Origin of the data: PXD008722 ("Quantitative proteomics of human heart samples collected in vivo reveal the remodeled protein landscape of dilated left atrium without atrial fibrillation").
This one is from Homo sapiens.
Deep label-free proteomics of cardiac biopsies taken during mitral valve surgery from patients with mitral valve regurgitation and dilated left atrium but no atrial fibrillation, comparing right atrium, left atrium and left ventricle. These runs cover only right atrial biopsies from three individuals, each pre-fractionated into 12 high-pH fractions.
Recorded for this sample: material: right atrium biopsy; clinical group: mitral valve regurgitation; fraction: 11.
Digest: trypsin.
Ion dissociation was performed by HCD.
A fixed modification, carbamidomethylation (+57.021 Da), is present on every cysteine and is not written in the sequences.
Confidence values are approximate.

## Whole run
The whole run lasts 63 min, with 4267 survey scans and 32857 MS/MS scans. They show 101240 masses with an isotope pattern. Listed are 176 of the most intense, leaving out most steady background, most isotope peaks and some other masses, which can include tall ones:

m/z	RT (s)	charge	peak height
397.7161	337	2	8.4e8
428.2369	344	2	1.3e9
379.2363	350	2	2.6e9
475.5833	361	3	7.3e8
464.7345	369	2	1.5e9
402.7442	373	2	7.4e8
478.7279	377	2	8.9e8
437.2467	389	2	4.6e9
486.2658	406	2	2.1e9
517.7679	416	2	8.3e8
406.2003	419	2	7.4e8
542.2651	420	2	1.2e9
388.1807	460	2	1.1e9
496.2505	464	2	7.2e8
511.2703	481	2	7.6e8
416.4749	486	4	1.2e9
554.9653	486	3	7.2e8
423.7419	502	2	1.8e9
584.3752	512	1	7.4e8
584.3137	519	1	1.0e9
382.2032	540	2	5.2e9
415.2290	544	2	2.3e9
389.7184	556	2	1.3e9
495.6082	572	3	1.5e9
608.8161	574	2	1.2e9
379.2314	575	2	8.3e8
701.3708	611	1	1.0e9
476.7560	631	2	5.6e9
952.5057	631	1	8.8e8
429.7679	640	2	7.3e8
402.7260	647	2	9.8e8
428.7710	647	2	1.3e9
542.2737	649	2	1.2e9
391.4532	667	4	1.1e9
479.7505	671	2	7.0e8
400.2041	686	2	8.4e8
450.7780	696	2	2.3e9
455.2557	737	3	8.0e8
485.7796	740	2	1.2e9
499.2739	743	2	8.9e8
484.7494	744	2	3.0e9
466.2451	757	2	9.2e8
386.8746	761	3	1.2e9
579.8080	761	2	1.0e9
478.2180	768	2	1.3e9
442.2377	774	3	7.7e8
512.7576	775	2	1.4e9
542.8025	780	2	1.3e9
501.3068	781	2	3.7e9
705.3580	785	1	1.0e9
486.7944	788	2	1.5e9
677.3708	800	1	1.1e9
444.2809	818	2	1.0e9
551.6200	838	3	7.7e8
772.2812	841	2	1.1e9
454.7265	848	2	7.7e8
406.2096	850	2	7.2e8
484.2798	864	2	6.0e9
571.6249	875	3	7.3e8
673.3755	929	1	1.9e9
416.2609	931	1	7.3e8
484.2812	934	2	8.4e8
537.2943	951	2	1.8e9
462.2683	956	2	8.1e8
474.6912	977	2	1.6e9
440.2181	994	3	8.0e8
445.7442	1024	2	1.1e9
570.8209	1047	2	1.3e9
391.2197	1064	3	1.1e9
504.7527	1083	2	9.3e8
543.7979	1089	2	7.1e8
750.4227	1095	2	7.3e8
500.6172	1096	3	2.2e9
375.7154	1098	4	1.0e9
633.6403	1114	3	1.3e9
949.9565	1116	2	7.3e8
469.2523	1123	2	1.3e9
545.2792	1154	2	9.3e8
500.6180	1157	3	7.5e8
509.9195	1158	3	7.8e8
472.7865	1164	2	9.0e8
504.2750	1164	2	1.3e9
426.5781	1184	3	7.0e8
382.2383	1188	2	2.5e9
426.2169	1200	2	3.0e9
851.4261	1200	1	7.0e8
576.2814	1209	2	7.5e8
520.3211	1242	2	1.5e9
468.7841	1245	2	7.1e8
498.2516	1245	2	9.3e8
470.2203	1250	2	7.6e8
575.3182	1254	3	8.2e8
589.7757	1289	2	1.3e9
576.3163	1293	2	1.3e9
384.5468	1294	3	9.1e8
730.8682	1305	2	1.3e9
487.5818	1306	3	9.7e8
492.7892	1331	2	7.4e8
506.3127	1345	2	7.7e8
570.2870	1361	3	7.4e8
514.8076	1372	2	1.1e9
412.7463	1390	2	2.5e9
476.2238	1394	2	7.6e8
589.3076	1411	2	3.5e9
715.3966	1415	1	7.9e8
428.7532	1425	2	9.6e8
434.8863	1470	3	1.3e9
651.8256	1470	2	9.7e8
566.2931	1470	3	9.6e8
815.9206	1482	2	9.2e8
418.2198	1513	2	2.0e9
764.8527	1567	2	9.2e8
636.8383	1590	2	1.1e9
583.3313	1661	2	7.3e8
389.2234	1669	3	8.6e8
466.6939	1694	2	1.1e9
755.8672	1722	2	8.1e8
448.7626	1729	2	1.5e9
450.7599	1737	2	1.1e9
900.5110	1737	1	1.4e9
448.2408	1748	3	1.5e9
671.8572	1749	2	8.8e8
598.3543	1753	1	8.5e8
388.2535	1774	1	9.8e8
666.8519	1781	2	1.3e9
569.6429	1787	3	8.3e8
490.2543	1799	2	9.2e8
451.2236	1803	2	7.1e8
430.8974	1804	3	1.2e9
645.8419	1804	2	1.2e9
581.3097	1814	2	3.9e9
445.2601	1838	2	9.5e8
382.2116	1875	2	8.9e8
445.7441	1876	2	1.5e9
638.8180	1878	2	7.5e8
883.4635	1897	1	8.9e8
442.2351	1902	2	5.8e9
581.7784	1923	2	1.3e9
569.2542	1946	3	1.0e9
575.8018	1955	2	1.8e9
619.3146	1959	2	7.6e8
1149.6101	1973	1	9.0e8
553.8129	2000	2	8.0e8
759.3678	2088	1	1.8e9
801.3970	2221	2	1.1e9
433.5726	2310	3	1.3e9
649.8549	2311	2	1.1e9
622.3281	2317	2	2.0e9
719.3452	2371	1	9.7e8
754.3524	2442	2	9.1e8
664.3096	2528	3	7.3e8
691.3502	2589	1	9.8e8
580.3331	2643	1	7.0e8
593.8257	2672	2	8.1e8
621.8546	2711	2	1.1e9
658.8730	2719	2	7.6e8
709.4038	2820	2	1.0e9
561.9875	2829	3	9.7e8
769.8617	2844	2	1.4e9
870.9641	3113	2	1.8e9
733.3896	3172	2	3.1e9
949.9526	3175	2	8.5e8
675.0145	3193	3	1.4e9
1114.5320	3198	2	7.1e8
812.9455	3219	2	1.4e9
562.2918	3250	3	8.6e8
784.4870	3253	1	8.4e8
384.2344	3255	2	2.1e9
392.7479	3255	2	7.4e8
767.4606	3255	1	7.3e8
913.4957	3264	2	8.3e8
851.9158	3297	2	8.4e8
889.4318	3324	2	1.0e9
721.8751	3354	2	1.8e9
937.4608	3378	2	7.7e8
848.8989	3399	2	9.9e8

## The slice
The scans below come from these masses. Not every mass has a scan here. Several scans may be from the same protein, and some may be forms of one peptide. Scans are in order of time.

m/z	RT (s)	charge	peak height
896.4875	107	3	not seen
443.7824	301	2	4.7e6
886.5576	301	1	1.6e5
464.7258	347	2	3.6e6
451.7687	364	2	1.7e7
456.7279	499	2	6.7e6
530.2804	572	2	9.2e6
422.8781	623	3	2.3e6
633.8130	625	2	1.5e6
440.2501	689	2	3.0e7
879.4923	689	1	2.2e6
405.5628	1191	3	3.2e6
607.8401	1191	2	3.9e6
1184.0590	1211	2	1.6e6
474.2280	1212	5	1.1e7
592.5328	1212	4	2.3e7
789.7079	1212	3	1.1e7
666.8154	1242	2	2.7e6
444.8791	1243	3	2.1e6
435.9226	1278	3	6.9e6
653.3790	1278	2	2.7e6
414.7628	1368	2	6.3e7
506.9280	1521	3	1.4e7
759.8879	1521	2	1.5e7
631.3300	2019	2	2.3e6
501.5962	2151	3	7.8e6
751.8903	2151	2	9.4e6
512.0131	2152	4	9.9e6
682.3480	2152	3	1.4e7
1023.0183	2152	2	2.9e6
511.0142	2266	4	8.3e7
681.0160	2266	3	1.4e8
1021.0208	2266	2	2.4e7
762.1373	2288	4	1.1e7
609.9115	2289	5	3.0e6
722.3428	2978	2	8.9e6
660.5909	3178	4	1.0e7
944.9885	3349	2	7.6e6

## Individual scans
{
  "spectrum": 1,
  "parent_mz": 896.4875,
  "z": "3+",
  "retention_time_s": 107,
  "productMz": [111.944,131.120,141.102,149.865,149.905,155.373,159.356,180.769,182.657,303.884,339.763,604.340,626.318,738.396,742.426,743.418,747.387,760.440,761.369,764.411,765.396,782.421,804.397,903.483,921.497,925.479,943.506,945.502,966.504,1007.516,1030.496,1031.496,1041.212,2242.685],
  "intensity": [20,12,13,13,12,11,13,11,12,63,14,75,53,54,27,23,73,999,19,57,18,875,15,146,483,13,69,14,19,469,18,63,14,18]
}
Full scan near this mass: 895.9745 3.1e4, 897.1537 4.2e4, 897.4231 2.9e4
Ranked matches: unidentified

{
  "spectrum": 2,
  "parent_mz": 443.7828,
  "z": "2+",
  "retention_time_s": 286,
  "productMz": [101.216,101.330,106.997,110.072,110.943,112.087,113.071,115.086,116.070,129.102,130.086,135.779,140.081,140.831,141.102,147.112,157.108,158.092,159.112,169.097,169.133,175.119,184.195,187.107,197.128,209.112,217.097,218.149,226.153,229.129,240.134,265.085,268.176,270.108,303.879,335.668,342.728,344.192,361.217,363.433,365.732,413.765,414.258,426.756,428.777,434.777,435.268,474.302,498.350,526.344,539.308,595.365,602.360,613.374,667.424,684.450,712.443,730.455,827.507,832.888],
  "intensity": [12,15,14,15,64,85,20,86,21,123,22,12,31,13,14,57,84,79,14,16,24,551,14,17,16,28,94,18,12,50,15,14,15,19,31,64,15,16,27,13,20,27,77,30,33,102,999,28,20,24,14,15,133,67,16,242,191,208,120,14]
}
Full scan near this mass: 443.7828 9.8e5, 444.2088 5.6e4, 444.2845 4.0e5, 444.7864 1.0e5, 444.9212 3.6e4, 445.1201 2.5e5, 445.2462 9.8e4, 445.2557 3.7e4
Ranked matches:
1. RKQISVR (99%)
Ions assigned:
m/z 112.087: Imm-R-NH3
m/z 157.108: y1-H2O
m/z 158.092: y1-NH3
m/z 159.112: internal-SV-CO
m/z 169.097: internal-SV-H2O
m/z 175.119: y1
m/z 187.107: internal-SV
m/z 268.176: b2-NH3
m/z 344.192: y3-NH3
m/z 361.217: y3
m/z 365.732: y6++
m/z 434.777: parent-H2O++
m/z 435.268: parent-NH3++
m/z 474.302: y4
m/z 498.350: a4
m/z 526.344: b4
m/z 595.365: b5-H2O
m/z 602.360: y5
m/z 613.374: b5
m/z 684.450: a6
m/z 712.443: b6
m/z 730.455: y6

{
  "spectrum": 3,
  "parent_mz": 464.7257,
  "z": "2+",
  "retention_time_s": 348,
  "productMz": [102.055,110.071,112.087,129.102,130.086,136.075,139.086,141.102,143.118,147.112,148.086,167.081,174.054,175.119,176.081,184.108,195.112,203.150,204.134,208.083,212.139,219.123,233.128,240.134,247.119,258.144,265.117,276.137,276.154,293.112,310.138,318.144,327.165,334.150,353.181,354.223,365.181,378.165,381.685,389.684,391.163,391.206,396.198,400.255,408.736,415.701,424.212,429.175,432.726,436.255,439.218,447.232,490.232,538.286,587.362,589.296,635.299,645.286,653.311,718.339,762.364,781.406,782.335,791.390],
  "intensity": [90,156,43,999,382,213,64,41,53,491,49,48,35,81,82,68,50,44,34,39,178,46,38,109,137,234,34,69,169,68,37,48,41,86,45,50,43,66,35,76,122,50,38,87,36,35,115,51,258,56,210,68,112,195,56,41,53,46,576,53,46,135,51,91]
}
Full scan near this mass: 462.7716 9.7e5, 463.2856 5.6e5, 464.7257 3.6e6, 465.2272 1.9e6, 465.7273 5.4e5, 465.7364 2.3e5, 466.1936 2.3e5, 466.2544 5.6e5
Ranked matches:
1. M[Oxidation]KDVYEK (99%)
Ions assigned:
m/z 102.055: Imm-E
m/z 129.102: y1-H2O
m/z 130.086: y1-NH3
m/z 136.075: Imm-Y
m/z 147.112: y1
m/z 212.139: b2-CH4SO
m/z 258.144: y2-H2O
m/z 265.117: internal-YE-CO
m/z 276.137: b2
m/z 276.154: y2
m/z 293.112: internal-YE
m/z 318.144: b5-H2O++
m/z 327.165: b3-CH4SO
m/z 378.165: internal-DVY
m/z 391.163: b3
m/z 391.206: y6++
m/z 432.726: parent-CH4SO++
m/z 439.218: y3
m/z 490.232: b4
m/z 538.286: y4
m/z 589.296: b5-CH4SO
m/z 635.299: y5-H2O
m/z 653.311: y5
m/z 718.339: b6-CH4SO
m/z 781.406: y6
m/z 782.335: b6

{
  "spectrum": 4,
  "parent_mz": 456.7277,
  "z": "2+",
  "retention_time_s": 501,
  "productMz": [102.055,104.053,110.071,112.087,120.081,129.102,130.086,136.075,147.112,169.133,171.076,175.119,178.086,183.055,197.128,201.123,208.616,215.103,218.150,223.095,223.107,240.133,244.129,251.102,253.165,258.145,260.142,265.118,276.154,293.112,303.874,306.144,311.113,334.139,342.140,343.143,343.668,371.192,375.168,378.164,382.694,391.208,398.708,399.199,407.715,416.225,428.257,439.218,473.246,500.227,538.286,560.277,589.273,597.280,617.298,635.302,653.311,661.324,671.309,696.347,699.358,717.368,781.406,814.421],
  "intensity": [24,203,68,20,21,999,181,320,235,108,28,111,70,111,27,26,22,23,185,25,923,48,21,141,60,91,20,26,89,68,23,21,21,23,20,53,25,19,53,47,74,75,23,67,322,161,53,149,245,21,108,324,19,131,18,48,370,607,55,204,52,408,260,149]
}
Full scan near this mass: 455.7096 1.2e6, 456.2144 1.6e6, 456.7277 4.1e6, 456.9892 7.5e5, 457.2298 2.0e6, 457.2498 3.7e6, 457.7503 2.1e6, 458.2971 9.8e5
Against scan 3, the neutral mass is about 16.00 Da lighter. Recurring here: that scan's y1, y2, y3, y4, y5, y6 and y6++. Shifted by that mass: that scan's b2 to 260.142, b3 to 375.168.
Ranked matches:
1. MKDVYEK (99%)
Ions assigned:
m/z 102.055: Imm-E
m/z 104.053: Imm-M
m/z 129.102: y1-H2O
m/z 130.086: y1-NH3
m/z 136.075: Imm-Y
m/z 147.112: y1
m/z 258.145: y2-H2O
m/z 260.142: b2
m/z 276.154: y2
m/z 375.168: b3
m/z 378.164: internal-DVY
m/z 382.694: y6-NH3++
m/z 391.208: y6++
m/z 439.218: y3
m/z 538.286: y4
m/z 635.302: y5-H2O
m/z 653.311: y5
m/z 781.406: y6

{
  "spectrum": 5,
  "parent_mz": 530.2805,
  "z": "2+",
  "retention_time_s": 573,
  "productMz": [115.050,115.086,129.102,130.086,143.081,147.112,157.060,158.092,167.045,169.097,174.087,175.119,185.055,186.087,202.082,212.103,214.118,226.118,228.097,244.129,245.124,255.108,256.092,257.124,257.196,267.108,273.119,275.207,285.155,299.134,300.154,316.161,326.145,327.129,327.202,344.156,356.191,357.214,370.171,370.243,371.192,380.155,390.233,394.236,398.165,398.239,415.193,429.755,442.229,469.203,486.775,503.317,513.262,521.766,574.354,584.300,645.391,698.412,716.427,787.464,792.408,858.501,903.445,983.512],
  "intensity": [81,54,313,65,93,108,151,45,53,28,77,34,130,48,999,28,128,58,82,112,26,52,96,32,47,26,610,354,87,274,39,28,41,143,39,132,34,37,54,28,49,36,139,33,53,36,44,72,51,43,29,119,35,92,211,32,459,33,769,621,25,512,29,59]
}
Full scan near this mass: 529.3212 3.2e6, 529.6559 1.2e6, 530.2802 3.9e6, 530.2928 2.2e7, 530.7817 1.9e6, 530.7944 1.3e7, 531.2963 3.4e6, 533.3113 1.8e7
Ranked matches: unidentified
Some peaks fit a peptide that may have been co-isolated: SNAAAAALDKK/2 at m/z 530.29, with y1 147.112, b2 202.082, b3 273.119, y2 275.207, b4 344.156, y3 390.233, b5 415.193, y4 503.317, y5 574.354, y6 645.391, y7 716.427, y8 787.464, y9 858.501

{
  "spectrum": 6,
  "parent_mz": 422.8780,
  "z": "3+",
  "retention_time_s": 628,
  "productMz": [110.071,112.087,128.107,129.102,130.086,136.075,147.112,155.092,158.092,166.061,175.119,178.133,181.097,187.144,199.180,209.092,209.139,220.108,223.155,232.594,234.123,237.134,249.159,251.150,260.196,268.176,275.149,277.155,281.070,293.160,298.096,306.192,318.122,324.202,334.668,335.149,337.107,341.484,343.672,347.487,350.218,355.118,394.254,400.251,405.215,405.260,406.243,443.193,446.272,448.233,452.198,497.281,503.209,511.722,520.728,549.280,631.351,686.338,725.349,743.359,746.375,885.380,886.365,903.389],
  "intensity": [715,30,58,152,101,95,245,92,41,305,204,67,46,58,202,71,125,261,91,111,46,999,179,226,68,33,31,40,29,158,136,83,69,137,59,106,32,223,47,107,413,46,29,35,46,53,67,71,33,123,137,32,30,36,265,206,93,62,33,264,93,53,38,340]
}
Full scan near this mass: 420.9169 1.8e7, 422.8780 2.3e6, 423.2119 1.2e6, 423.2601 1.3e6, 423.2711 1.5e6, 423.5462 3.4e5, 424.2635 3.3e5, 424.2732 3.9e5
Ranked matches:
1. LLHCGHTICR (99%)
Ions assigned:
m/z 110.071: Imm-H
m/z 112.087: Imm-R-NH3
m/z 158.092: y1-NH3
m/z 175.119: y1
m/z 199.180: a2
m/z 318.122: y2-NH3
m/z 334.668: y5-H2O++
m/z 335.149: y2
m/z 343.672: y5++
m/z 347.487: y8+++
m/z 355.118: internal-HCG
m/z 443.193: y7-H2O++
m/z 448.233: y3
m/z 452.198: y7++
m/z 511.722: y8-H2O++
m/z 520.728: y8++
m/z 549.280: y4
m/z 686.338: y5
m/z 725.349: y6-H2O
m/z 743.359: y6
m/z 885.380: y7-H2O
m/z 886.365: y7-NH3
m/z 903.389: y7

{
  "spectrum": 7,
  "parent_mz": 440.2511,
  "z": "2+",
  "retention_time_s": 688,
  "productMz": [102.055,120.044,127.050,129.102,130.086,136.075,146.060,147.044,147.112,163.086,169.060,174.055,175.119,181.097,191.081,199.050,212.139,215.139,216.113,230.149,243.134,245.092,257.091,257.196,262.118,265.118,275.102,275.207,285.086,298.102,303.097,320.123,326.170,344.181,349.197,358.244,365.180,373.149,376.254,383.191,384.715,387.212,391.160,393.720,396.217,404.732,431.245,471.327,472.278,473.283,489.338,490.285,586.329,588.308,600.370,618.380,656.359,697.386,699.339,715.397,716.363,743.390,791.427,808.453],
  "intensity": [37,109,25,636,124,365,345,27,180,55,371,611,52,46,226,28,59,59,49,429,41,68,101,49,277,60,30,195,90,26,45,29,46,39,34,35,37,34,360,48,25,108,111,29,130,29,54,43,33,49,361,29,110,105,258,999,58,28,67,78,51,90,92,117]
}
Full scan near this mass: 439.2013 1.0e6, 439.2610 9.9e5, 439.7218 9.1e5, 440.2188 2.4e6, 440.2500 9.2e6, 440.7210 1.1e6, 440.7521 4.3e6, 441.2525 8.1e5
Ranked matches:
1. AW[Trp->Kynurenin]EITKK (90%)
Ions assigned:
m/z 102.055: Imm-E
m/z 129.102: y1-H2O
m/z 130.086: y1-NH3
m/z 147.112: y1
m/z 212.139: internal-TK-H2O
m/z 215.139: internal-IT
m/z 230.149: internal-TK
m/z 243.134: internal-EI
m/z 257.196: y2-H2O
m/z 262.118: b2
m/z 275.207: y2
m/z 320.123: internal-W[Trp->Kynurenin]E
m/z 326.170: internal-EIT-H2O
m/z 344.181: internal-EIT
m/z 358.244: y3-H2O
m/z 373.149: b3-H2O
m/z 376.254: y3
m/z 391.160: b3
m/z 396.217: y6-NH3++
m/z 404.732: y6++
m/z 431.245: parent-H2O++
m/z 471.327: y4-H2O
m/z 472.278: internal-EITK
m/z 489.338: y4
m/z 600.370: y5-H2O
m/z 618.380: y5
m/z 716.363: b6-NH3
m/z 791.427: y6-NH3
m/z 808.453: y6

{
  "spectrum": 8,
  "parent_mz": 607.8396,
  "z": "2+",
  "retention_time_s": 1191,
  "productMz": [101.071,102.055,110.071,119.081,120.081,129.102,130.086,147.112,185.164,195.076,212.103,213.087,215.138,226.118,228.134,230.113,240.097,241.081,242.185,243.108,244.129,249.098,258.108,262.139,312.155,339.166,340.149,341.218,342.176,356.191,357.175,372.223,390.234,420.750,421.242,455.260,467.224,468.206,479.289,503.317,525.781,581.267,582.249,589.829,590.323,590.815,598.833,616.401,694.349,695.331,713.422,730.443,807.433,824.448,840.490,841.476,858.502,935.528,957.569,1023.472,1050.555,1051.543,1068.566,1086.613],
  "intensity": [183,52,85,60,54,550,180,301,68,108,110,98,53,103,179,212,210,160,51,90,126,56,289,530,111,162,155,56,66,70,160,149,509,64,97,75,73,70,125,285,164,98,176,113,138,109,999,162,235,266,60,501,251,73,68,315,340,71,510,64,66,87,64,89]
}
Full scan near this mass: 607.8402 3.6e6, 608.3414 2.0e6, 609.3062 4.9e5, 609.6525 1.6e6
Ranked matches:
1. QEVQNLIKDK (99%)
Ions assigned:
m/z 101.071: a1
m/z 102.055: Imm-E
m/z 129.102: y1-H2O
m/z 130.086: y1-NH3
m/z 147.112: y1
m/z 228.134: internal-VQ
m/z 230.113: a2
m/z 240.097: b2-H2O
m/z 241.081: b2-NH3
m/z 242.185: internal-IK
m/z 243.108: internal-QN
m/z 244.129: y2-H2O
m/z 258.108: b2
m/z 262.139: y2
m/z 339.166: b3-H2O
m/z 340.149: b3-NH3
m/z 341.218: internal-NLI
m/z 342.176: internal-VQN
m/z 356.191: internal-QNL
m/z 357.175: b3
m/z 372.223: y3-H2O
m/z 390.234: y3
m/z 420.750: y7-H2O++
m/z 421.242: y7-NH3++
m/z 455.260: internal-VQNL
m/z 467.224: b4-H2O
m/z 468.206: b4-NH3
m/z 479.289: y8++
m/z 503.317: y4
m/z 525.781: b9-H2O++
m/z 581.267: b5-H2O
m/z 582.249: b5-NH3
m/z 598.833: parent-H2O++
m/z 616.401: y5
m/z 694.349: b6-H2O
m/z 695.331: b6-NH3
m/z 713.422: y6-NH3
m/z 730.443: y6
m/z 807.433: b7-H2O
m/z 840.490: y7-H2O
m/z 841.476: y7-NH3
m/z 858.502: y7
m/z 935.528: b8-H2O
m/z 957.569: y8
m/z 1050.555: b9-H2O
m/z 1051.543: b9-NH3
m/z 1068.566: b9
m/z 1086.613: y9

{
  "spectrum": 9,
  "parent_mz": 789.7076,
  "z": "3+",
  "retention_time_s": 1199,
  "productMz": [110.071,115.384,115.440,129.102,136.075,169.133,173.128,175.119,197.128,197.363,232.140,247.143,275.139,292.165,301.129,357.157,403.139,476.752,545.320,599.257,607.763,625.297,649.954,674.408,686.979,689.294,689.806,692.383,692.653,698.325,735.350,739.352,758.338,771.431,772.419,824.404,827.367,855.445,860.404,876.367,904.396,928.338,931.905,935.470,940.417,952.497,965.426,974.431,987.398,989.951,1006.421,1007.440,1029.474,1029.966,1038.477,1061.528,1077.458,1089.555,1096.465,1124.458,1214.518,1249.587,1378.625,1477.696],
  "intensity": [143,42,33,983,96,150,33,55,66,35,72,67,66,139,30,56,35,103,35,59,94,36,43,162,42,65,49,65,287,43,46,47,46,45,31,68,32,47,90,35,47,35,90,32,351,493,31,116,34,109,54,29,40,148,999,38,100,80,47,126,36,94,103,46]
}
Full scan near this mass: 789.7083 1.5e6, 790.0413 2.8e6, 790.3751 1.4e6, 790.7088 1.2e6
Ranked matches:
1. YKPVCNQVECHPYFNQRK (99%)
Ions assigned:
m/z 110.071: Imm-H
m/z 129.102: y1-H2O
m/z 136.075: Imm-Y
m/z 169.133: internal-PV-CO
m/z 197.128: internal-PV
m/z 275.139: b2-NH3
m/z 292.165: b2
m/z 357.157: internal-PVC
m/z 403.139: internal-CNQ
m/z 476.752: y7++
m/z 545.320: y4
m/z 599.257: internal-PVCNQ
m/z 625.297: y9++
m/z 692.383: y5
m/z 692.653: y16+++
m/z 698.325: internal-PVCNQV
m/z 735.350: y17+++
m/z 739.352: y11++
m/z 855.445: y6
m/z 860.404: y13++
m/z 931.905: y14-NH3++
m/z 935.470: y7-NH3
m/z 940.417: y14++
m/z 952.497: y7
m/z 989.951: y15++
m/z 1029.474: y16-H2O++
m/z 1029.966: y16-NH3++
m/z 1038.477: y16++
m/z 1089.555: y8
m/z 1249.587: y9
m/z 1378.625: y10
m/z 1477.696: y11

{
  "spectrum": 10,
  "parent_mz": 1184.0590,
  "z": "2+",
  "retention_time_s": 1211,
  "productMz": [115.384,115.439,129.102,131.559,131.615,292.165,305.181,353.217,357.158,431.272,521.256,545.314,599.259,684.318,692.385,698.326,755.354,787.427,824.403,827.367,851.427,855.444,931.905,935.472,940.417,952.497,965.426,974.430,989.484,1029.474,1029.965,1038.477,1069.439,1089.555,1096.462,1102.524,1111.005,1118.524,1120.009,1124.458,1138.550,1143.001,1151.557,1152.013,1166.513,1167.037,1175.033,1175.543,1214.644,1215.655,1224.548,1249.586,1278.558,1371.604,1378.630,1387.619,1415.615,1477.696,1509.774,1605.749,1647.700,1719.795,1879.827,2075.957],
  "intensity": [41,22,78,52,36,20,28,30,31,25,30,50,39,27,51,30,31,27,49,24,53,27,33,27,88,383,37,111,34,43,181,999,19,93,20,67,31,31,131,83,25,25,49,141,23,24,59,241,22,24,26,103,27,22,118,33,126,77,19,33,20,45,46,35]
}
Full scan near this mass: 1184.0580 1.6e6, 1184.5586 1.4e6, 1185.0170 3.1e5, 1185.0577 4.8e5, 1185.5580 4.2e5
Same neutral mass as scan 9, in a different charge state and at about the same time. Shared peaks include that scan's y6, y7, y8, y9, y10, y11, y14++ and y16++.
Ranked matches:
1. YKPVCNQVECHPYFNQRK (99%)
Ions assigned:
m/z 129.102: y1-H2O
m/z 292.165: b2
m/z 357.158: internal-PVC
m/z 431.272: y3
m/z 545.314: y4
m/z 599.259: internal-PVCNQ
m/z 692.385: y5
m/z 698.326: internal-PVCNQV
m/z 855.444: y6
m/z 931.905: y14-NH3++
m/z 935.472: y7-NH3
m/z 940.417: y14++
m/z 952.497: y7
m/z 989.484: b8
m/z 1029.474: y16-H2O++
m/z 1029.965: y16-NH3++
m/z 1038.477: y16++
m/z 1089.555: y8
m/z 1102.524: y17++
m/z 1111.005: b17++
m/z 1118.524: b9
m/z 1175.543: parent-NH3++
m/z 1249.586: y9
m/z 1278.558: b10
m/z 1378.630: y10
m/z 1387.619: a11
m/z 1415.615: b11
m/z 1477.696: y11
m/z 1605.749: y12
m/z 1719.795: y13
m/z 1879.827: y14
m/z 2075.957: y16

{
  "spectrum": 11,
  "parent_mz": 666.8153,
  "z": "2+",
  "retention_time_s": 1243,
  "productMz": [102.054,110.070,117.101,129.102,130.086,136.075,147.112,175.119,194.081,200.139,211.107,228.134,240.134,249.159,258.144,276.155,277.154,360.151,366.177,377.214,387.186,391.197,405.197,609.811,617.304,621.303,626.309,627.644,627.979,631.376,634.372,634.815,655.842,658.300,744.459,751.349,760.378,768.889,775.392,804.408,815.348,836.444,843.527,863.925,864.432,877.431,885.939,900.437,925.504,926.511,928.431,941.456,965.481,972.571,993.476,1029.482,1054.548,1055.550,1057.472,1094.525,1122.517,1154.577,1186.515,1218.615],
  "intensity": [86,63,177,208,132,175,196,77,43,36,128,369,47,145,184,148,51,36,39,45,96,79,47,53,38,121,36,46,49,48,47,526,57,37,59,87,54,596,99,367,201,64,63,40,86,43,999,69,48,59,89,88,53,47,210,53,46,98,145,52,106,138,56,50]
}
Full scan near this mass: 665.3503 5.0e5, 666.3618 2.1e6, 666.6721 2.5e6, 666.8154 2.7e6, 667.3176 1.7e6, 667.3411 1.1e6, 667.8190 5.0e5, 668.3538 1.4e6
Ranked matches:
1. M[Oxidation]RYFSNIEEK (99%)
Ions assigned:
m/z 102.054: Imm-E
m/z 129.102: y1-H2O
m/z 130.086: y1-NH3
m/z 136.075: Imm-Y
m/z 147.112: y1
m/z 258.144: y2-H2O
m/z 276.155: y2
m/z 387.186: y3-H2O
m/z 405.197: y3
m/z 634.815: parent-CH4SO++
m/z 658.300: parent-NH3++
m/z 751.349: b6-CH4SO
m/z 815.348: b6
m/z 864.432: b7-CH4SO
m/z 900.437: a7
m/z 928.431: b7
m/z 993.476: b8-CH4SO
m/z 1029.482: y8
m/z 1057.472: b8
m/z 1122.517: b9-CH4SO
m/z 1186.515: b9

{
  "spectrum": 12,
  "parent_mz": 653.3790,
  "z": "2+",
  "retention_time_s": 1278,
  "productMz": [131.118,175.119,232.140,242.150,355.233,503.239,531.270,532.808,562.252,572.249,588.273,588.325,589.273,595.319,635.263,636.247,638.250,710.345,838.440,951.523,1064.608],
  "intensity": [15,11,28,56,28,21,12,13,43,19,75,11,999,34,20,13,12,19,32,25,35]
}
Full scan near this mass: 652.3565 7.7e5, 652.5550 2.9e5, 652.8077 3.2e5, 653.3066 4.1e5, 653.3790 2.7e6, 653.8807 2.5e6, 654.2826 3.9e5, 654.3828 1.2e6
Ranked matches:
1. LQLIKDYREK (99%)
Ions assigned:
m/z 242.150: b2
m/z 355.233: b3
m/z 532.808: y8++
m/z 588.325: y9-NH3++
m/z 595.319: y4
m/z 710.345: y5
m/z 838.440: y6
m/z 951.523: y7
m/z 1064.608: y8

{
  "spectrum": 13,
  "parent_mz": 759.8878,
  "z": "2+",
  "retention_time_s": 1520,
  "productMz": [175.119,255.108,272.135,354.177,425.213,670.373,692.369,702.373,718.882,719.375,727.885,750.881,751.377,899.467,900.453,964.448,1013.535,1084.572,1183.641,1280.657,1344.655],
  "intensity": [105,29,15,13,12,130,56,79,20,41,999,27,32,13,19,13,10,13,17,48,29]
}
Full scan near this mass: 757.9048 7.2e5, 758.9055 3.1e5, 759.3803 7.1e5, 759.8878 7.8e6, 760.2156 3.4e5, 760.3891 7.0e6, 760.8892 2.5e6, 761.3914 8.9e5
Ranked matches:
1. DRVALSNM[Oxidation]NVIDR (90%)
Ions assigned:
m/z 175.119: y1
m/z 255.108: b2-NH3
m/z 272.135: b2
m/z 354.177: b3-NH3
m/z 425.213: b4-NH3
m/z 670.373: y12-CH4SO++
m/z 702.373: y12++
m/z 727.885: parent-CH4SO++
m/z 750.881: parent-H2O++
m/z 751.377: parent-NH3++
m/z 900.453: y8-CH4SO
m/z 964.448: y8
m/z 1013.535: y9-CH4SO
m/z 1084.572: y10-CH4SO
m/z 1183.641: y11-CH4SO
m/z 1280.657: b12-CH4SO
m/z 1344.655: b12

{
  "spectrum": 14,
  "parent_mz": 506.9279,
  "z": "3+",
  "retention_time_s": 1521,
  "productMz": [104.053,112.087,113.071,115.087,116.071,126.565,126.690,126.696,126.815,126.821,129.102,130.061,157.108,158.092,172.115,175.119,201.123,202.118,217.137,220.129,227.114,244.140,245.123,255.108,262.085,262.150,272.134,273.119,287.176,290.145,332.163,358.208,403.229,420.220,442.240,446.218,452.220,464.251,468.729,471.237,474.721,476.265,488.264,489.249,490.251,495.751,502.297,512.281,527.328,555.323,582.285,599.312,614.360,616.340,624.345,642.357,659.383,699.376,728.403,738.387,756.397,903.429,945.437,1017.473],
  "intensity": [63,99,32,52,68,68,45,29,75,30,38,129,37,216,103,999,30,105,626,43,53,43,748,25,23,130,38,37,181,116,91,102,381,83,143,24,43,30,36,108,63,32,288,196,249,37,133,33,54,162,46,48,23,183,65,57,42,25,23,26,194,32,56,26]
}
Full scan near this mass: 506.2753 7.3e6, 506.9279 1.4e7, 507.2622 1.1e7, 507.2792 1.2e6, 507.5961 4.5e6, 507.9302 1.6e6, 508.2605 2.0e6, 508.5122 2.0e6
Ranked matches:
1. DRVALSNM[Oxidation]NVIDR (99%)
Ions assigned:
m/z 104.053: Imm-M
m/z 112.087: Imm-R-NH3
m/z 157.108: y1-H2O
m/z 158.092: y1-NH3
m/z 175.119: y1
m/z 201.123: internal-LS
m/z 202.118: y3++
m/z 244.140: a2
m/z 255.108: b2-NH3
m/z 262.085: internal-NM[Oxidation]
m/z 272.134: b2
m/z 273.119: y2-NH3
m/z 290.145: y2
m/z 403.229: y3
m/z 442.240: b4
m/z 452.220: b8++
m/z 502.297: y4
m/z 527.328: a5
m/z 555.323: b5
m/z 599.312: y5-NH3
m/z 614.360: a6
m/z 616.340: y5
m/z 624.345: b6-H2O
m/z 642.357: b6
m/z 699.376: y6-CH4SO
m/z 728.403: a7
m/z 738.387: b7-H2O
m/z 756.397: b7
m/z 903.429: b8
m/z 1017.473: b9

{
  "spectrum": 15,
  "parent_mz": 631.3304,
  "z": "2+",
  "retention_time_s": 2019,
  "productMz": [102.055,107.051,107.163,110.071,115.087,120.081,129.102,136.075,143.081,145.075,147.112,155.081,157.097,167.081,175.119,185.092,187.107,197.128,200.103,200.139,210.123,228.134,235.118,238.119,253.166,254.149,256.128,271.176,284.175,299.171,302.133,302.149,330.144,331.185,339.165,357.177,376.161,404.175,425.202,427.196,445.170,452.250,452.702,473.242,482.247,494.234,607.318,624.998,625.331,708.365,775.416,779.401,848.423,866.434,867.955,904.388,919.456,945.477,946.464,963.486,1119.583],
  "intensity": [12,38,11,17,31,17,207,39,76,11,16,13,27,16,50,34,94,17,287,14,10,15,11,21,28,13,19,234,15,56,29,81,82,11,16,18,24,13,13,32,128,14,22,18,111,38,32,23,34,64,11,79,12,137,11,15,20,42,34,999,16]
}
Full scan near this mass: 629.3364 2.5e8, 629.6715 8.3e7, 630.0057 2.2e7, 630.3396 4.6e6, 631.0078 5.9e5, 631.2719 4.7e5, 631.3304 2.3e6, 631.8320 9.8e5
Ranked matches:
1. AAGVPSATITW[Dioxidation]R (90%)
Ions assigned:
m/z 115.087: a2
m/z 129.102: internal-GV-CO
m/z 143.081: b2
m/z 157.097: internal-GV
m/z 167.081: internal-PS-H2O
m/z 175.119: y1
m/z 185.092: internal-PS
m/z 197.128: internal-VP
m/z 200.103: b3
m/z 228.134: internal-AGV
m/z 238.119: internal-PSA-H2O
m/z 254.149: internal-GVP
m/z 256.128: internal-PSA
m/z 271.176: a4
m/z 299.171: b4
m/z 357.177: internal-PSAT
m/z 376.161: y2-NH3
m/z 473.242: y8-H2O++
m/z 482.247: y8++
m/z 494.234: y3
m/z 607.318: y4
m/z 708.365: y5
m/z 779.401: y6
m/z 848.423: y7-H2O
m/z 866.434: y7
m/z 945.477: y8-H2O
m/z 946.464: y8-NH3
m/z 963.486: y8
m/z 1119.583: y10

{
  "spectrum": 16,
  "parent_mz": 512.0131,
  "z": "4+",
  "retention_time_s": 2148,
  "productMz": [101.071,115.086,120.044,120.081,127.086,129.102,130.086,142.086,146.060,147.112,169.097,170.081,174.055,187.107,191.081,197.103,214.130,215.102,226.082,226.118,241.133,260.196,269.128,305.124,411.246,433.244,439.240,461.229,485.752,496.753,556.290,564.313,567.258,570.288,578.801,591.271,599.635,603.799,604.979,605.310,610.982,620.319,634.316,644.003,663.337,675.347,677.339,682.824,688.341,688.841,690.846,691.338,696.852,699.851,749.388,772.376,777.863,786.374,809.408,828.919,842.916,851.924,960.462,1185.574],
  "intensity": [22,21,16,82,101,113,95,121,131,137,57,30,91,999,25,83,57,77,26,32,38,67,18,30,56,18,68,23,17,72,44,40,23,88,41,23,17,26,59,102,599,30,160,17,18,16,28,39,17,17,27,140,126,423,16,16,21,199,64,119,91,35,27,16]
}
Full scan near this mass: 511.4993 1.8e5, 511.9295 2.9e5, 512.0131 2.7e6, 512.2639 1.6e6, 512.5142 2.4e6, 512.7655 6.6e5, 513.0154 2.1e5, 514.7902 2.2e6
Ranked matches:
1. DVGRPQPGRENFQNW[Trp->Kynurenin]LK (90%)
Ions assigned:
m/z 101.071: Imm-Q
m/z 120.081: Imm-F
m/z 129.102: y1-H2O
m/z 130.086: y1-NH3
m/z 147.112: y1
m/z 187.107: a2
m/z 214.130: internal-GR
m/z 215.102: b2
m/z 226.118: internal-PQ
m/z 260.196: y2
m/z 305.124: internal-NW[Trp->Kynurenin]
m/z 433.244: y3-NH3
m/z 439.240: internal-GRPQ
m/z 564.313: y4
m/z 603.799: b11++
m/z 610.982: y15+++
m/z 644.003: y16+++
m/z 675.347: y5-NH3
m/z 677.339: b12++
m/z 688.341: y11-NH3++
m/z 688.841: y11-NH3++ iso1
m/z 696.852: y11++
m/z 809.408: y13++

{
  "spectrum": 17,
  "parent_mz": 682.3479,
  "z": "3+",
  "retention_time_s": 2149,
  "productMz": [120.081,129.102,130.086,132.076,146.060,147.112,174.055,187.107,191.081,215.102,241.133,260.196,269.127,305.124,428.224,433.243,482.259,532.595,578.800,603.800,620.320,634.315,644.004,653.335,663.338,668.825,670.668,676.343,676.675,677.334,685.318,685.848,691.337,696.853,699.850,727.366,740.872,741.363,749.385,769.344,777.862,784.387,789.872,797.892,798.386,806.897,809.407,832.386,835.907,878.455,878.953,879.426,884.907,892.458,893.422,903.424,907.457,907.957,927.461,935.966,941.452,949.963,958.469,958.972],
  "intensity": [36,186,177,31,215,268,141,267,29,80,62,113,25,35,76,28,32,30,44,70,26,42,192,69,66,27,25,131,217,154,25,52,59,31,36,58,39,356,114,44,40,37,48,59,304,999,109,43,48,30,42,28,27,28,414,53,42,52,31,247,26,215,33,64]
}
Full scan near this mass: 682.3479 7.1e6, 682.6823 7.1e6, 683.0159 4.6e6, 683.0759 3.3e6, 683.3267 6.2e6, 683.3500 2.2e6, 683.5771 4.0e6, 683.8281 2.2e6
The same neutral mass as scan 16, at another charge and at about the same time. Shared peaks include scan 16's b2, b11++, b12++, y1, y2, y11++, y13++ and y16+++.
Ranked matches:
1. DVGRPQPGRENFQNW[Trp->Kynurenin]LK (90%)
Ions assigned:
m/z 120.081: Imm-F
m/z 129.102: y1-H2O
m/z 130.086: y1-NH3
m/z 147.112: y1
m/z 187.107: a2
m/z 215.102: b2
m/z 260.196: y2
m/z 305.124: internal-NW[Trp->Kynurenin]
m/z 428.224: b4
m/z 433.243: y3-NH3
m/z 482.259: b9++
m/z 603.800: b11++
m/z 644.004: y16+++
m/z 653.335: b6
m/z 668.825: b12-NH3++
m/z 676.343: parent-H2O+++
m/z 676.675: parent-NH3+++
m/z 677.334: b12++
m/z 696.853: y11++
m/z 741.363: b13++
m/z 789.872: b14-NH3++
m/z 798.386: b14++
m/z 809.407: y13++
m/z 878.455: y14-H2O++
m/z 878.953: y14-NH3++
m/z 884.907: b15-NH3++
m/z 893.422: b15++
m/z 907.457: y15-NH3++
m/z 907.957: y15-NH3++ iso1
m/z 941.452: b16-NH3++
m/z 949.963: b16++

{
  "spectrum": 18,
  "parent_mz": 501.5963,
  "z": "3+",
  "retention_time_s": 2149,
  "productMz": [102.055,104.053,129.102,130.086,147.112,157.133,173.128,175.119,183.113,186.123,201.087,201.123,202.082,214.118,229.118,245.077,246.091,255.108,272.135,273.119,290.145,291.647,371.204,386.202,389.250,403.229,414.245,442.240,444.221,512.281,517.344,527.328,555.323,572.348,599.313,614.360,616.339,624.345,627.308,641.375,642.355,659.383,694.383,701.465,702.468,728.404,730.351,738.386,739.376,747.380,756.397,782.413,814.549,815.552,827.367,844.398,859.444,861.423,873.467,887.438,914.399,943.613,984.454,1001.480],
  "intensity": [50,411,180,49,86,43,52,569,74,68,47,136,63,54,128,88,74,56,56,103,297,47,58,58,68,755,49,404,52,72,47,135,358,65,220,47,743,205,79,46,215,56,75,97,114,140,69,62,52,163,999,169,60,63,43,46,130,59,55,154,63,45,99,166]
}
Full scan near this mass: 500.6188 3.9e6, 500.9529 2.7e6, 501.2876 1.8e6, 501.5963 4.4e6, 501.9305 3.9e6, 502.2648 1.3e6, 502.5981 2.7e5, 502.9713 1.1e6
Compared with scan 14, this peptide measures about 15.99 Da lighter. Shared peaks include scan 14's b4, b5, b6, b7, y1, y2, y3 and y5. Moved by the same mass, divided by the ion's charge: that scan's b8 to 887.438, b8++ to 444.221, b9 to 1001.480.
Ranked matches:
1. DRVALSNMNVIDR (99%)
Ions assigned:
m/z 104.053: Imm-M
m/z 173.128: internal-LS-CO
m/z 175.119: y1
m/z 183.113: internal-LS-H2O
m/z 186.123: internal-NV-CO
m/z 201.123: internal-LS
m/z 202.082: internal-SN
m/z 214.118: internal-NV
m/z 246.091: internal-NM
m/z 255.108: b2-NH3
m/z 272.135: b2
m/z 273.119: y2-NH3
m/z 290.145: y2
m/z 371.204: b3
m/z 386.202: y3-NH3
m/z 403.229: y3
m/z 414.245: a4
m/z 442.240: b4
m/z 444.221: b8++
m/z 527.328: a5
m/z 555.323: b5
m/z 599.313: y5-NH3
m/z 614.360: a6
m/z 616.339: y5
m/z 624.345: b6-H2O
m/z 642.355: b6
m/z 728.404: a7
m/z 730.351: y6-NH3
m/z 738.386: b7-H2O
m/z 739.376: b7-NH3
m/z 747.380: y6
m/z 756.397: b7
m/z 844.398: y7-NH3
m/z 859.444: a8
m/z 861.423: y7
m/z 887.438: b8
m/z 984.454: b9-NH3
m/z 1001.480: b9
Probable co-eluting peptide: LDEAEQLALKGGKK/3 at m/z 500.62, with y1 147.112, b2 229.118, y4 389.250, y5 517.344, y7 701.465, y8 814.549

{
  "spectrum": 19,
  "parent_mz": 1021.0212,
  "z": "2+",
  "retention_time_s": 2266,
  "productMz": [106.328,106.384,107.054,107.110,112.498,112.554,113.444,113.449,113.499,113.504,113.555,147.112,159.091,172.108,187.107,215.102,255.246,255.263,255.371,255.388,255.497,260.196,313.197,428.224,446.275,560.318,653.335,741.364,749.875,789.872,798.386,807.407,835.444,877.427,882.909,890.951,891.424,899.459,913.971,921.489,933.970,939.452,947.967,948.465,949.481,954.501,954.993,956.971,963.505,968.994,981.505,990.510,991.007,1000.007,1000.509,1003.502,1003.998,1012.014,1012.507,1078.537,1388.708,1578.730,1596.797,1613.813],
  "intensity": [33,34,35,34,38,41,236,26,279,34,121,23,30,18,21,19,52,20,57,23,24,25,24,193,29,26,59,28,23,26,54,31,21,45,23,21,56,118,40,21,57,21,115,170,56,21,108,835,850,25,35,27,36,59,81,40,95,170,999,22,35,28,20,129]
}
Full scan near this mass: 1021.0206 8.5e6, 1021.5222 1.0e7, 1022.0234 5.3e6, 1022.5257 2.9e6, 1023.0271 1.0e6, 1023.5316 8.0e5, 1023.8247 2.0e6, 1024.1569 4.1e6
Against scan 17, this peptide measures about 3.99 Da lighter. Recurring here: that scan's b2, b4, b6, b13++, b14++, y1 and y2. Shifted by that mass, divided by the ion's charge: that scan's b15++ to 891.424, b16++ to 947.967.
Ranked matches:
1. DVGRPQPGRENFQNWLK (99%)
Ions assigned:
m/z 147.112: y1
m/z 159.091: Imm-W
m/z 187.107: a2
m/z 215.102: b2
m/z 260.196: y2
m/z 313.197: internal-VGR
m/z 428.224: b4
m/z 446.275: y3
m/z 560.318: y4
m/z 653.335: b6
m/z 741.364: b13++
m/z 749.875: y12-H2O++
m/z 789.872: b14-NH3++
m/z 798.386: b14++
m/z 807.407: b8
m/z 835.444: y6
m/z 882.909: b15-NH3++
m/z 891.424: b15++
m/z 913.971: y15++
m/z 939.452: b16-NH3++
m/z 947.967: b16++
m/z 948.465: b16++ iso1
m/z 949.481: y7
m/z 954.501: y16-H2O++
m/z 954.993: y16-NH3++
m/z 963.505: b9
m/z 1012.014: parent-H2O++
m/z 1012.507: parent-NH3++
m/z 1078.537: y8
m/z 1388.708: y11
m/z 1578.730: b14-NH3
m/z 1596.797: y13-NH3
m/z 1613.813: y13

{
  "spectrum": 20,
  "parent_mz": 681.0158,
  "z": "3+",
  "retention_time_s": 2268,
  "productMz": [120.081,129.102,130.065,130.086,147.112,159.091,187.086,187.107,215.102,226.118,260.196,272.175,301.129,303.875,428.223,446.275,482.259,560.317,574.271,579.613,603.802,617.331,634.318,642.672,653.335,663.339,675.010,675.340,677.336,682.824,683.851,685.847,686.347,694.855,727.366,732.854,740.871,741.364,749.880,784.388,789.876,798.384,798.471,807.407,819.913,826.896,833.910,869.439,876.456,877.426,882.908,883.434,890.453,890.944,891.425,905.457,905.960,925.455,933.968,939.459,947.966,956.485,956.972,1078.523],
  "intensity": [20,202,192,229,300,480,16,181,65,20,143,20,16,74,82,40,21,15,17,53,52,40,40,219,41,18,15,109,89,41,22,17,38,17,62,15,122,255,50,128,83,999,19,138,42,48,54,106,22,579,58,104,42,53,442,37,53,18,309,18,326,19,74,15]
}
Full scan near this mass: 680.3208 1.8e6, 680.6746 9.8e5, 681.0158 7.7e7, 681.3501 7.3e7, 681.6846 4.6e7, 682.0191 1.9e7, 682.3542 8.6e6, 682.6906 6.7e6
Same neutral mass as scan 19, at another charge and at about the same time. Recurring here: that scan's b14++, b15++, b16++, y1, y2, y3, y4 and y8.
Ranked matches:
1. DVGRPQPGRENFQNWLK (99%)
Ions assigned:
m/z 120.081: Imm-F
m/z 129.102: y1-H2O
m/z 130.086: y1-NH3
m/z 147.112: y1
m/z 159.091: Imm-W
m/z 187.107: a2
m/z 215.102: b2
m/z 226.118: internal-PQ
m/z 260.196: y2
m/z 301.129: internal-NW
m/z 428.223: b4
m/z 446.275: y3
m/z 482.259: b9++
m/z 560.317: y4
m/z 603.802: b11++
m/z 642.672: y16+++
m/z 653.335: b6
m/z 675.010: parent-H2O+++
m/z 675.340: parent-NH3+++
m/z 677.336: b12++
m/z 685.847: y11-H2O++
m/z 686.347: y11-NH3++
m/z 694.855: y11++
m/z 732.854: b13-NH3++
m/z 741.364: b13++
m/z 749.880: y12-H2O++
m/z 789.876: b14-NH3++
m/z 798.384: b14++
m/z 807.407: b8
m/z 876.456: y14-H2O++
m/z 882.908: b15-NH3++
m/z 891.425: b15++
m/z 905.457: y15-NH3++
m/z 905.960: y15-NH3++ iso1
m/z 939.459: b16-NH3++
m/z 947.966: b16++
m/z 1078.523: y8

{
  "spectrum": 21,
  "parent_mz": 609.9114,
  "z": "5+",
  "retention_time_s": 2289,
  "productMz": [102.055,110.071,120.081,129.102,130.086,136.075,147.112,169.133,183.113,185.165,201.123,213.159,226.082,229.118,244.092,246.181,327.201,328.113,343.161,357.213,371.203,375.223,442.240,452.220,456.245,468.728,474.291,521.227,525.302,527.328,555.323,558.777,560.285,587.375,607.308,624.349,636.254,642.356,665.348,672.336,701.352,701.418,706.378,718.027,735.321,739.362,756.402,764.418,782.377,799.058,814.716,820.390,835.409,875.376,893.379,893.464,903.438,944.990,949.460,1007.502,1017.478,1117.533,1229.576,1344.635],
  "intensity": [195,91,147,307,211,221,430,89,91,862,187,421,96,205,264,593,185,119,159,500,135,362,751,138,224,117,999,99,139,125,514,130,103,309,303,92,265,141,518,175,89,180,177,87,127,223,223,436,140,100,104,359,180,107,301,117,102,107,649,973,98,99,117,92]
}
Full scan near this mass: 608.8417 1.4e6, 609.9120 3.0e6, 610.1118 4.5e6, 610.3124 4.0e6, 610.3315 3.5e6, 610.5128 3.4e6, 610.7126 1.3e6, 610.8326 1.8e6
Compared with scan 14, this peptide measures about 1526.76 Da heavier. Recurring here: scan 14's b4, b5, b6, b7, b8, b8++ and b9.
Ranked matches:
1. DRVALSNM[Oxidation]NVIDRKPYPDDENLVEVK (99%)
Ions assigned:
m/z 102.055: Imm-E
m/z 129.102: y1-H2O
m/z 130.086: y1-NH3
m/z 136.075: Imm-Y
m/z 147.112: y1
m/z 183.113: internal-LS-H2O
m/z 185.165: internal-VI-CO
m/z 201.123: internal-LS
m/z 213.159: internal-VI
m/z 226.082: internal-EN-H2O
m/z 229.118: internal-ID
m/z 244.092: internal-EN
m/z 246.181: y2
m/z 327.201: internal-NVI
m/z 328.113: internal-PDD
m/z 357.213: y3-H2O
m/z 371.203: b3
m/z 375.223: y3
m/z 442.240: b4
m/z 452.220: b8++
m/z 456.245: internal-ENLV
m/z 474.291: y4
m/z 527.328: a5
m/z 555.323: b5
m/z 558.777: b10++
m/z 587.375: y5
m/z 624.349: b6-H2O
m/z 642.356: b6
m/z 701.418: y6
m/z 739.362: b19+++
m/z 756.402: b7
m/z 782.377: b20+++
m/z 820.390: b21+++
m/z 903.438: b8
m/z 944.990: b16++
m/z 1017.478: b9

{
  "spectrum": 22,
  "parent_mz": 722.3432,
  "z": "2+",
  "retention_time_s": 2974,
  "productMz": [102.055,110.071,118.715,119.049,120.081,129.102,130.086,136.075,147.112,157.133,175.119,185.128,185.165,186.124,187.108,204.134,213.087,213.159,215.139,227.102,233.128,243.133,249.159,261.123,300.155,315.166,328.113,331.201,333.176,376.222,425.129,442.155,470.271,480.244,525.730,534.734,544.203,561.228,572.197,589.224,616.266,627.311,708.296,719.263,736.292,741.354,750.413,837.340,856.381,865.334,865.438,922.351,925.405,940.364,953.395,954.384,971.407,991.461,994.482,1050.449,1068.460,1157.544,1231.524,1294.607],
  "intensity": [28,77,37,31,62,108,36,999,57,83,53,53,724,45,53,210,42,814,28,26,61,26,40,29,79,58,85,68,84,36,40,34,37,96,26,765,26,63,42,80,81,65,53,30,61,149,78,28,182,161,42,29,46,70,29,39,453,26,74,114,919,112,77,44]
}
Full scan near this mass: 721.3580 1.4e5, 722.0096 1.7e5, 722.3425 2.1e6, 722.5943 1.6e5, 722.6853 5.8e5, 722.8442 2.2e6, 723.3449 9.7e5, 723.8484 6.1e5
Ranked matches:
1. VLYPN[Deamidated]DNFFEGK (99%)
Ions assigned:
m/z 102.055: Imm-E
m/z 120.081: Imm-F
m/z 129.102: y1-H2O
m/z 130.086: y1-NH3
m/z 136.075: Imm-Y
m/z 147.112: y1
m/z 185.165: a2
m/z 186.124: y2-H2O
m/z 187.108: y2-NH3
m/z 204.134: y2
m/z 213.087: internal-PN[Deamidated]
m/z 213.159: b2
m/z 233.128: internal-YP-CO
m/z 261.123: internal-YP
m/z 315.166: y3-H2O
m/z 328.113: internal-PN[Deamidated]D
m/z 333.176: y3
m/z 376.222: b3
m/z 442.155: internal-PN[Deamidated]DN
m/z 480.244: y4
m/z 525.730: y9-H2O++
m/z 534.734: y9++
m/z 589.224: internal-PN[Deamidated]DNF
m/z 616.266: y10++
m/z 627.311: y5
m/z 736.292: internal-PN[Deamidated]DNFF
m/z 741.354: y6
m/z 856.381: y7
m/z 953.395: y8-H2O
m/z 954.384: y8-NH3
m/z 971.407: y8
m/z 1050.449: y9-H2O
m/z 1068.460: y9
m/z 1231.524: y10

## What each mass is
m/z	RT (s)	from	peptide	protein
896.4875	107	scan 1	no label	-
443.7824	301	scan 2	RKQISVR	PYGB (or a close relative)
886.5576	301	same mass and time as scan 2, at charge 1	RKQISVR	PYGB (or a close relative)
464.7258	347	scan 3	M[Oxidation]KDVYEK	TRIP10 (or a close relative)
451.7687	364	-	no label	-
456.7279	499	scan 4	MKDVYEK	TRIP10 (or a close relative)
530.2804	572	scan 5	no label	-
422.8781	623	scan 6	LLHCGHTICR	TRIM32
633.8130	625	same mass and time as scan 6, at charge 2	LLHCGHTICR	TRIM32
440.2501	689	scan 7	AW[Trp->Kynurenin]EITKK	PYGB
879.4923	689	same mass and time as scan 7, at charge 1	AW[Trp->Kynurenin]EITKK	PYGB
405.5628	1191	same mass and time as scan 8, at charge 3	QEVQNLIKDK	DPYSL3
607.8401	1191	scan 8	QEVQNLIKDK	DPYSL3
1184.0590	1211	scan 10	YKPVCNQVECHPYFNQRK	AKR1C1 (or a close relative)
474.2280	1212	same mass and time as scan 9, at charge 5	YKPVCNQVECHPYFNQRK	AKR1C1 (or a close relative)
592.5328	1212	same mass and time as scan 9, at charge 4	YKPVCNQVECHPYFNQRK	AKR1C1 (or a close relative)
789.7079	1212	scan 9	YKPVCNQVECHPYFNQRK	AKR1C1 (or a close relative)
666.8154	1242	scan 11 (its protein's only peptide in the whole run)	M[Oxidation]RYFSNIEEK	HSCB (rests on one peptide)
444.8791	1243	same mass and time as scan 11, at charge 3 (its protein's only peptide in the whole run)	M[Oxidation]RYFSNIEEK	HSCB (rests on one peptide)
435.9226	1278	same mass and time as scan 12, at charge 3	LQLIKDYREK	YWHAQ
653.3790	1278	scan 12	LQLIKDYREK	YWHAQ
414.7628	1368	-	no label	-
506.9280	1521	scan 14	DRVALSNM[Oxidation]NVIDR	NPEPPS (or a close relative)
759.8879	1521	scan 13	DRVALSNM[Oxidation]NVIDR	NPEPPS (or a close relative)
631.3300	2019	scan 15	AAGVPSATITW[Dioxidation]R	HSPG2
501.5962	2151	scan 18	DRVALSNMNVIDR	NPEPPS (or a close relative)
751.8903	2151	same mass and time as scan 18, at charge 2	DRVALSNMNVIDR	NPEPPS (or a close relative)
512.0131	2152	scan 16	DVGRPQPGRENFQNW[Trp->Kynurenin]LK	TAGLN2
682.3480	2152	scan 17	DVGRPQPGRENFQNW[Trp->Kynurenin]LK	TAGLN2
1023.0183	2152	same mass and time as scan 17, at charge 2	DVGRPQPGRENFQNW[Trp->Kynurenin]LK	TAGLN2
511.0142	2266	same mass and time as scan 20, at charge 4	DVGRPQPGRENFQNWLK	TAGLN2
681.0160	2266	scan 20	DVGRPQPGRENFQNWLK	TAGLN2
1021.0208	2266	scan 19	DVGRPQPGRENFQNWLK	TAGLN2
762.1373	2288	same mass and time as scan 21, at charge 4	DRVALSNM[Oxidation]NVIDRKPYPDDENLVEVK	NPEPPS (or a close relative)
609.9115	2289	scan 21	DRVALSNM[Oxidation]NVIDRKPYPDDENLVEVK	NPEPPS (or a close relative)
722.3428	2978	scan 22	VLYPN[Deamidated]DNFFEGK	PYGB (or a close relative)
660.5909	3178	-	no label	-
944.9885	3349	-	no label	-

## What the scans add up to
- Scans 2, 7 and 22: 3 peptides of Glycogen phosphorylase, brain form (PYGB, P11216). These scans cover residues 11-17, 279-290 and 365-371 of its 843 residues. 2 of the peptides could also come from a close relative.
- Scans 13, 14, 18 and 21: 2 peptides of Puromycin-sensitive aminopeptidase (NPEPPS, P55786). These scans cover residues 209-234 of its 919 residues. Each could also come from a close relative.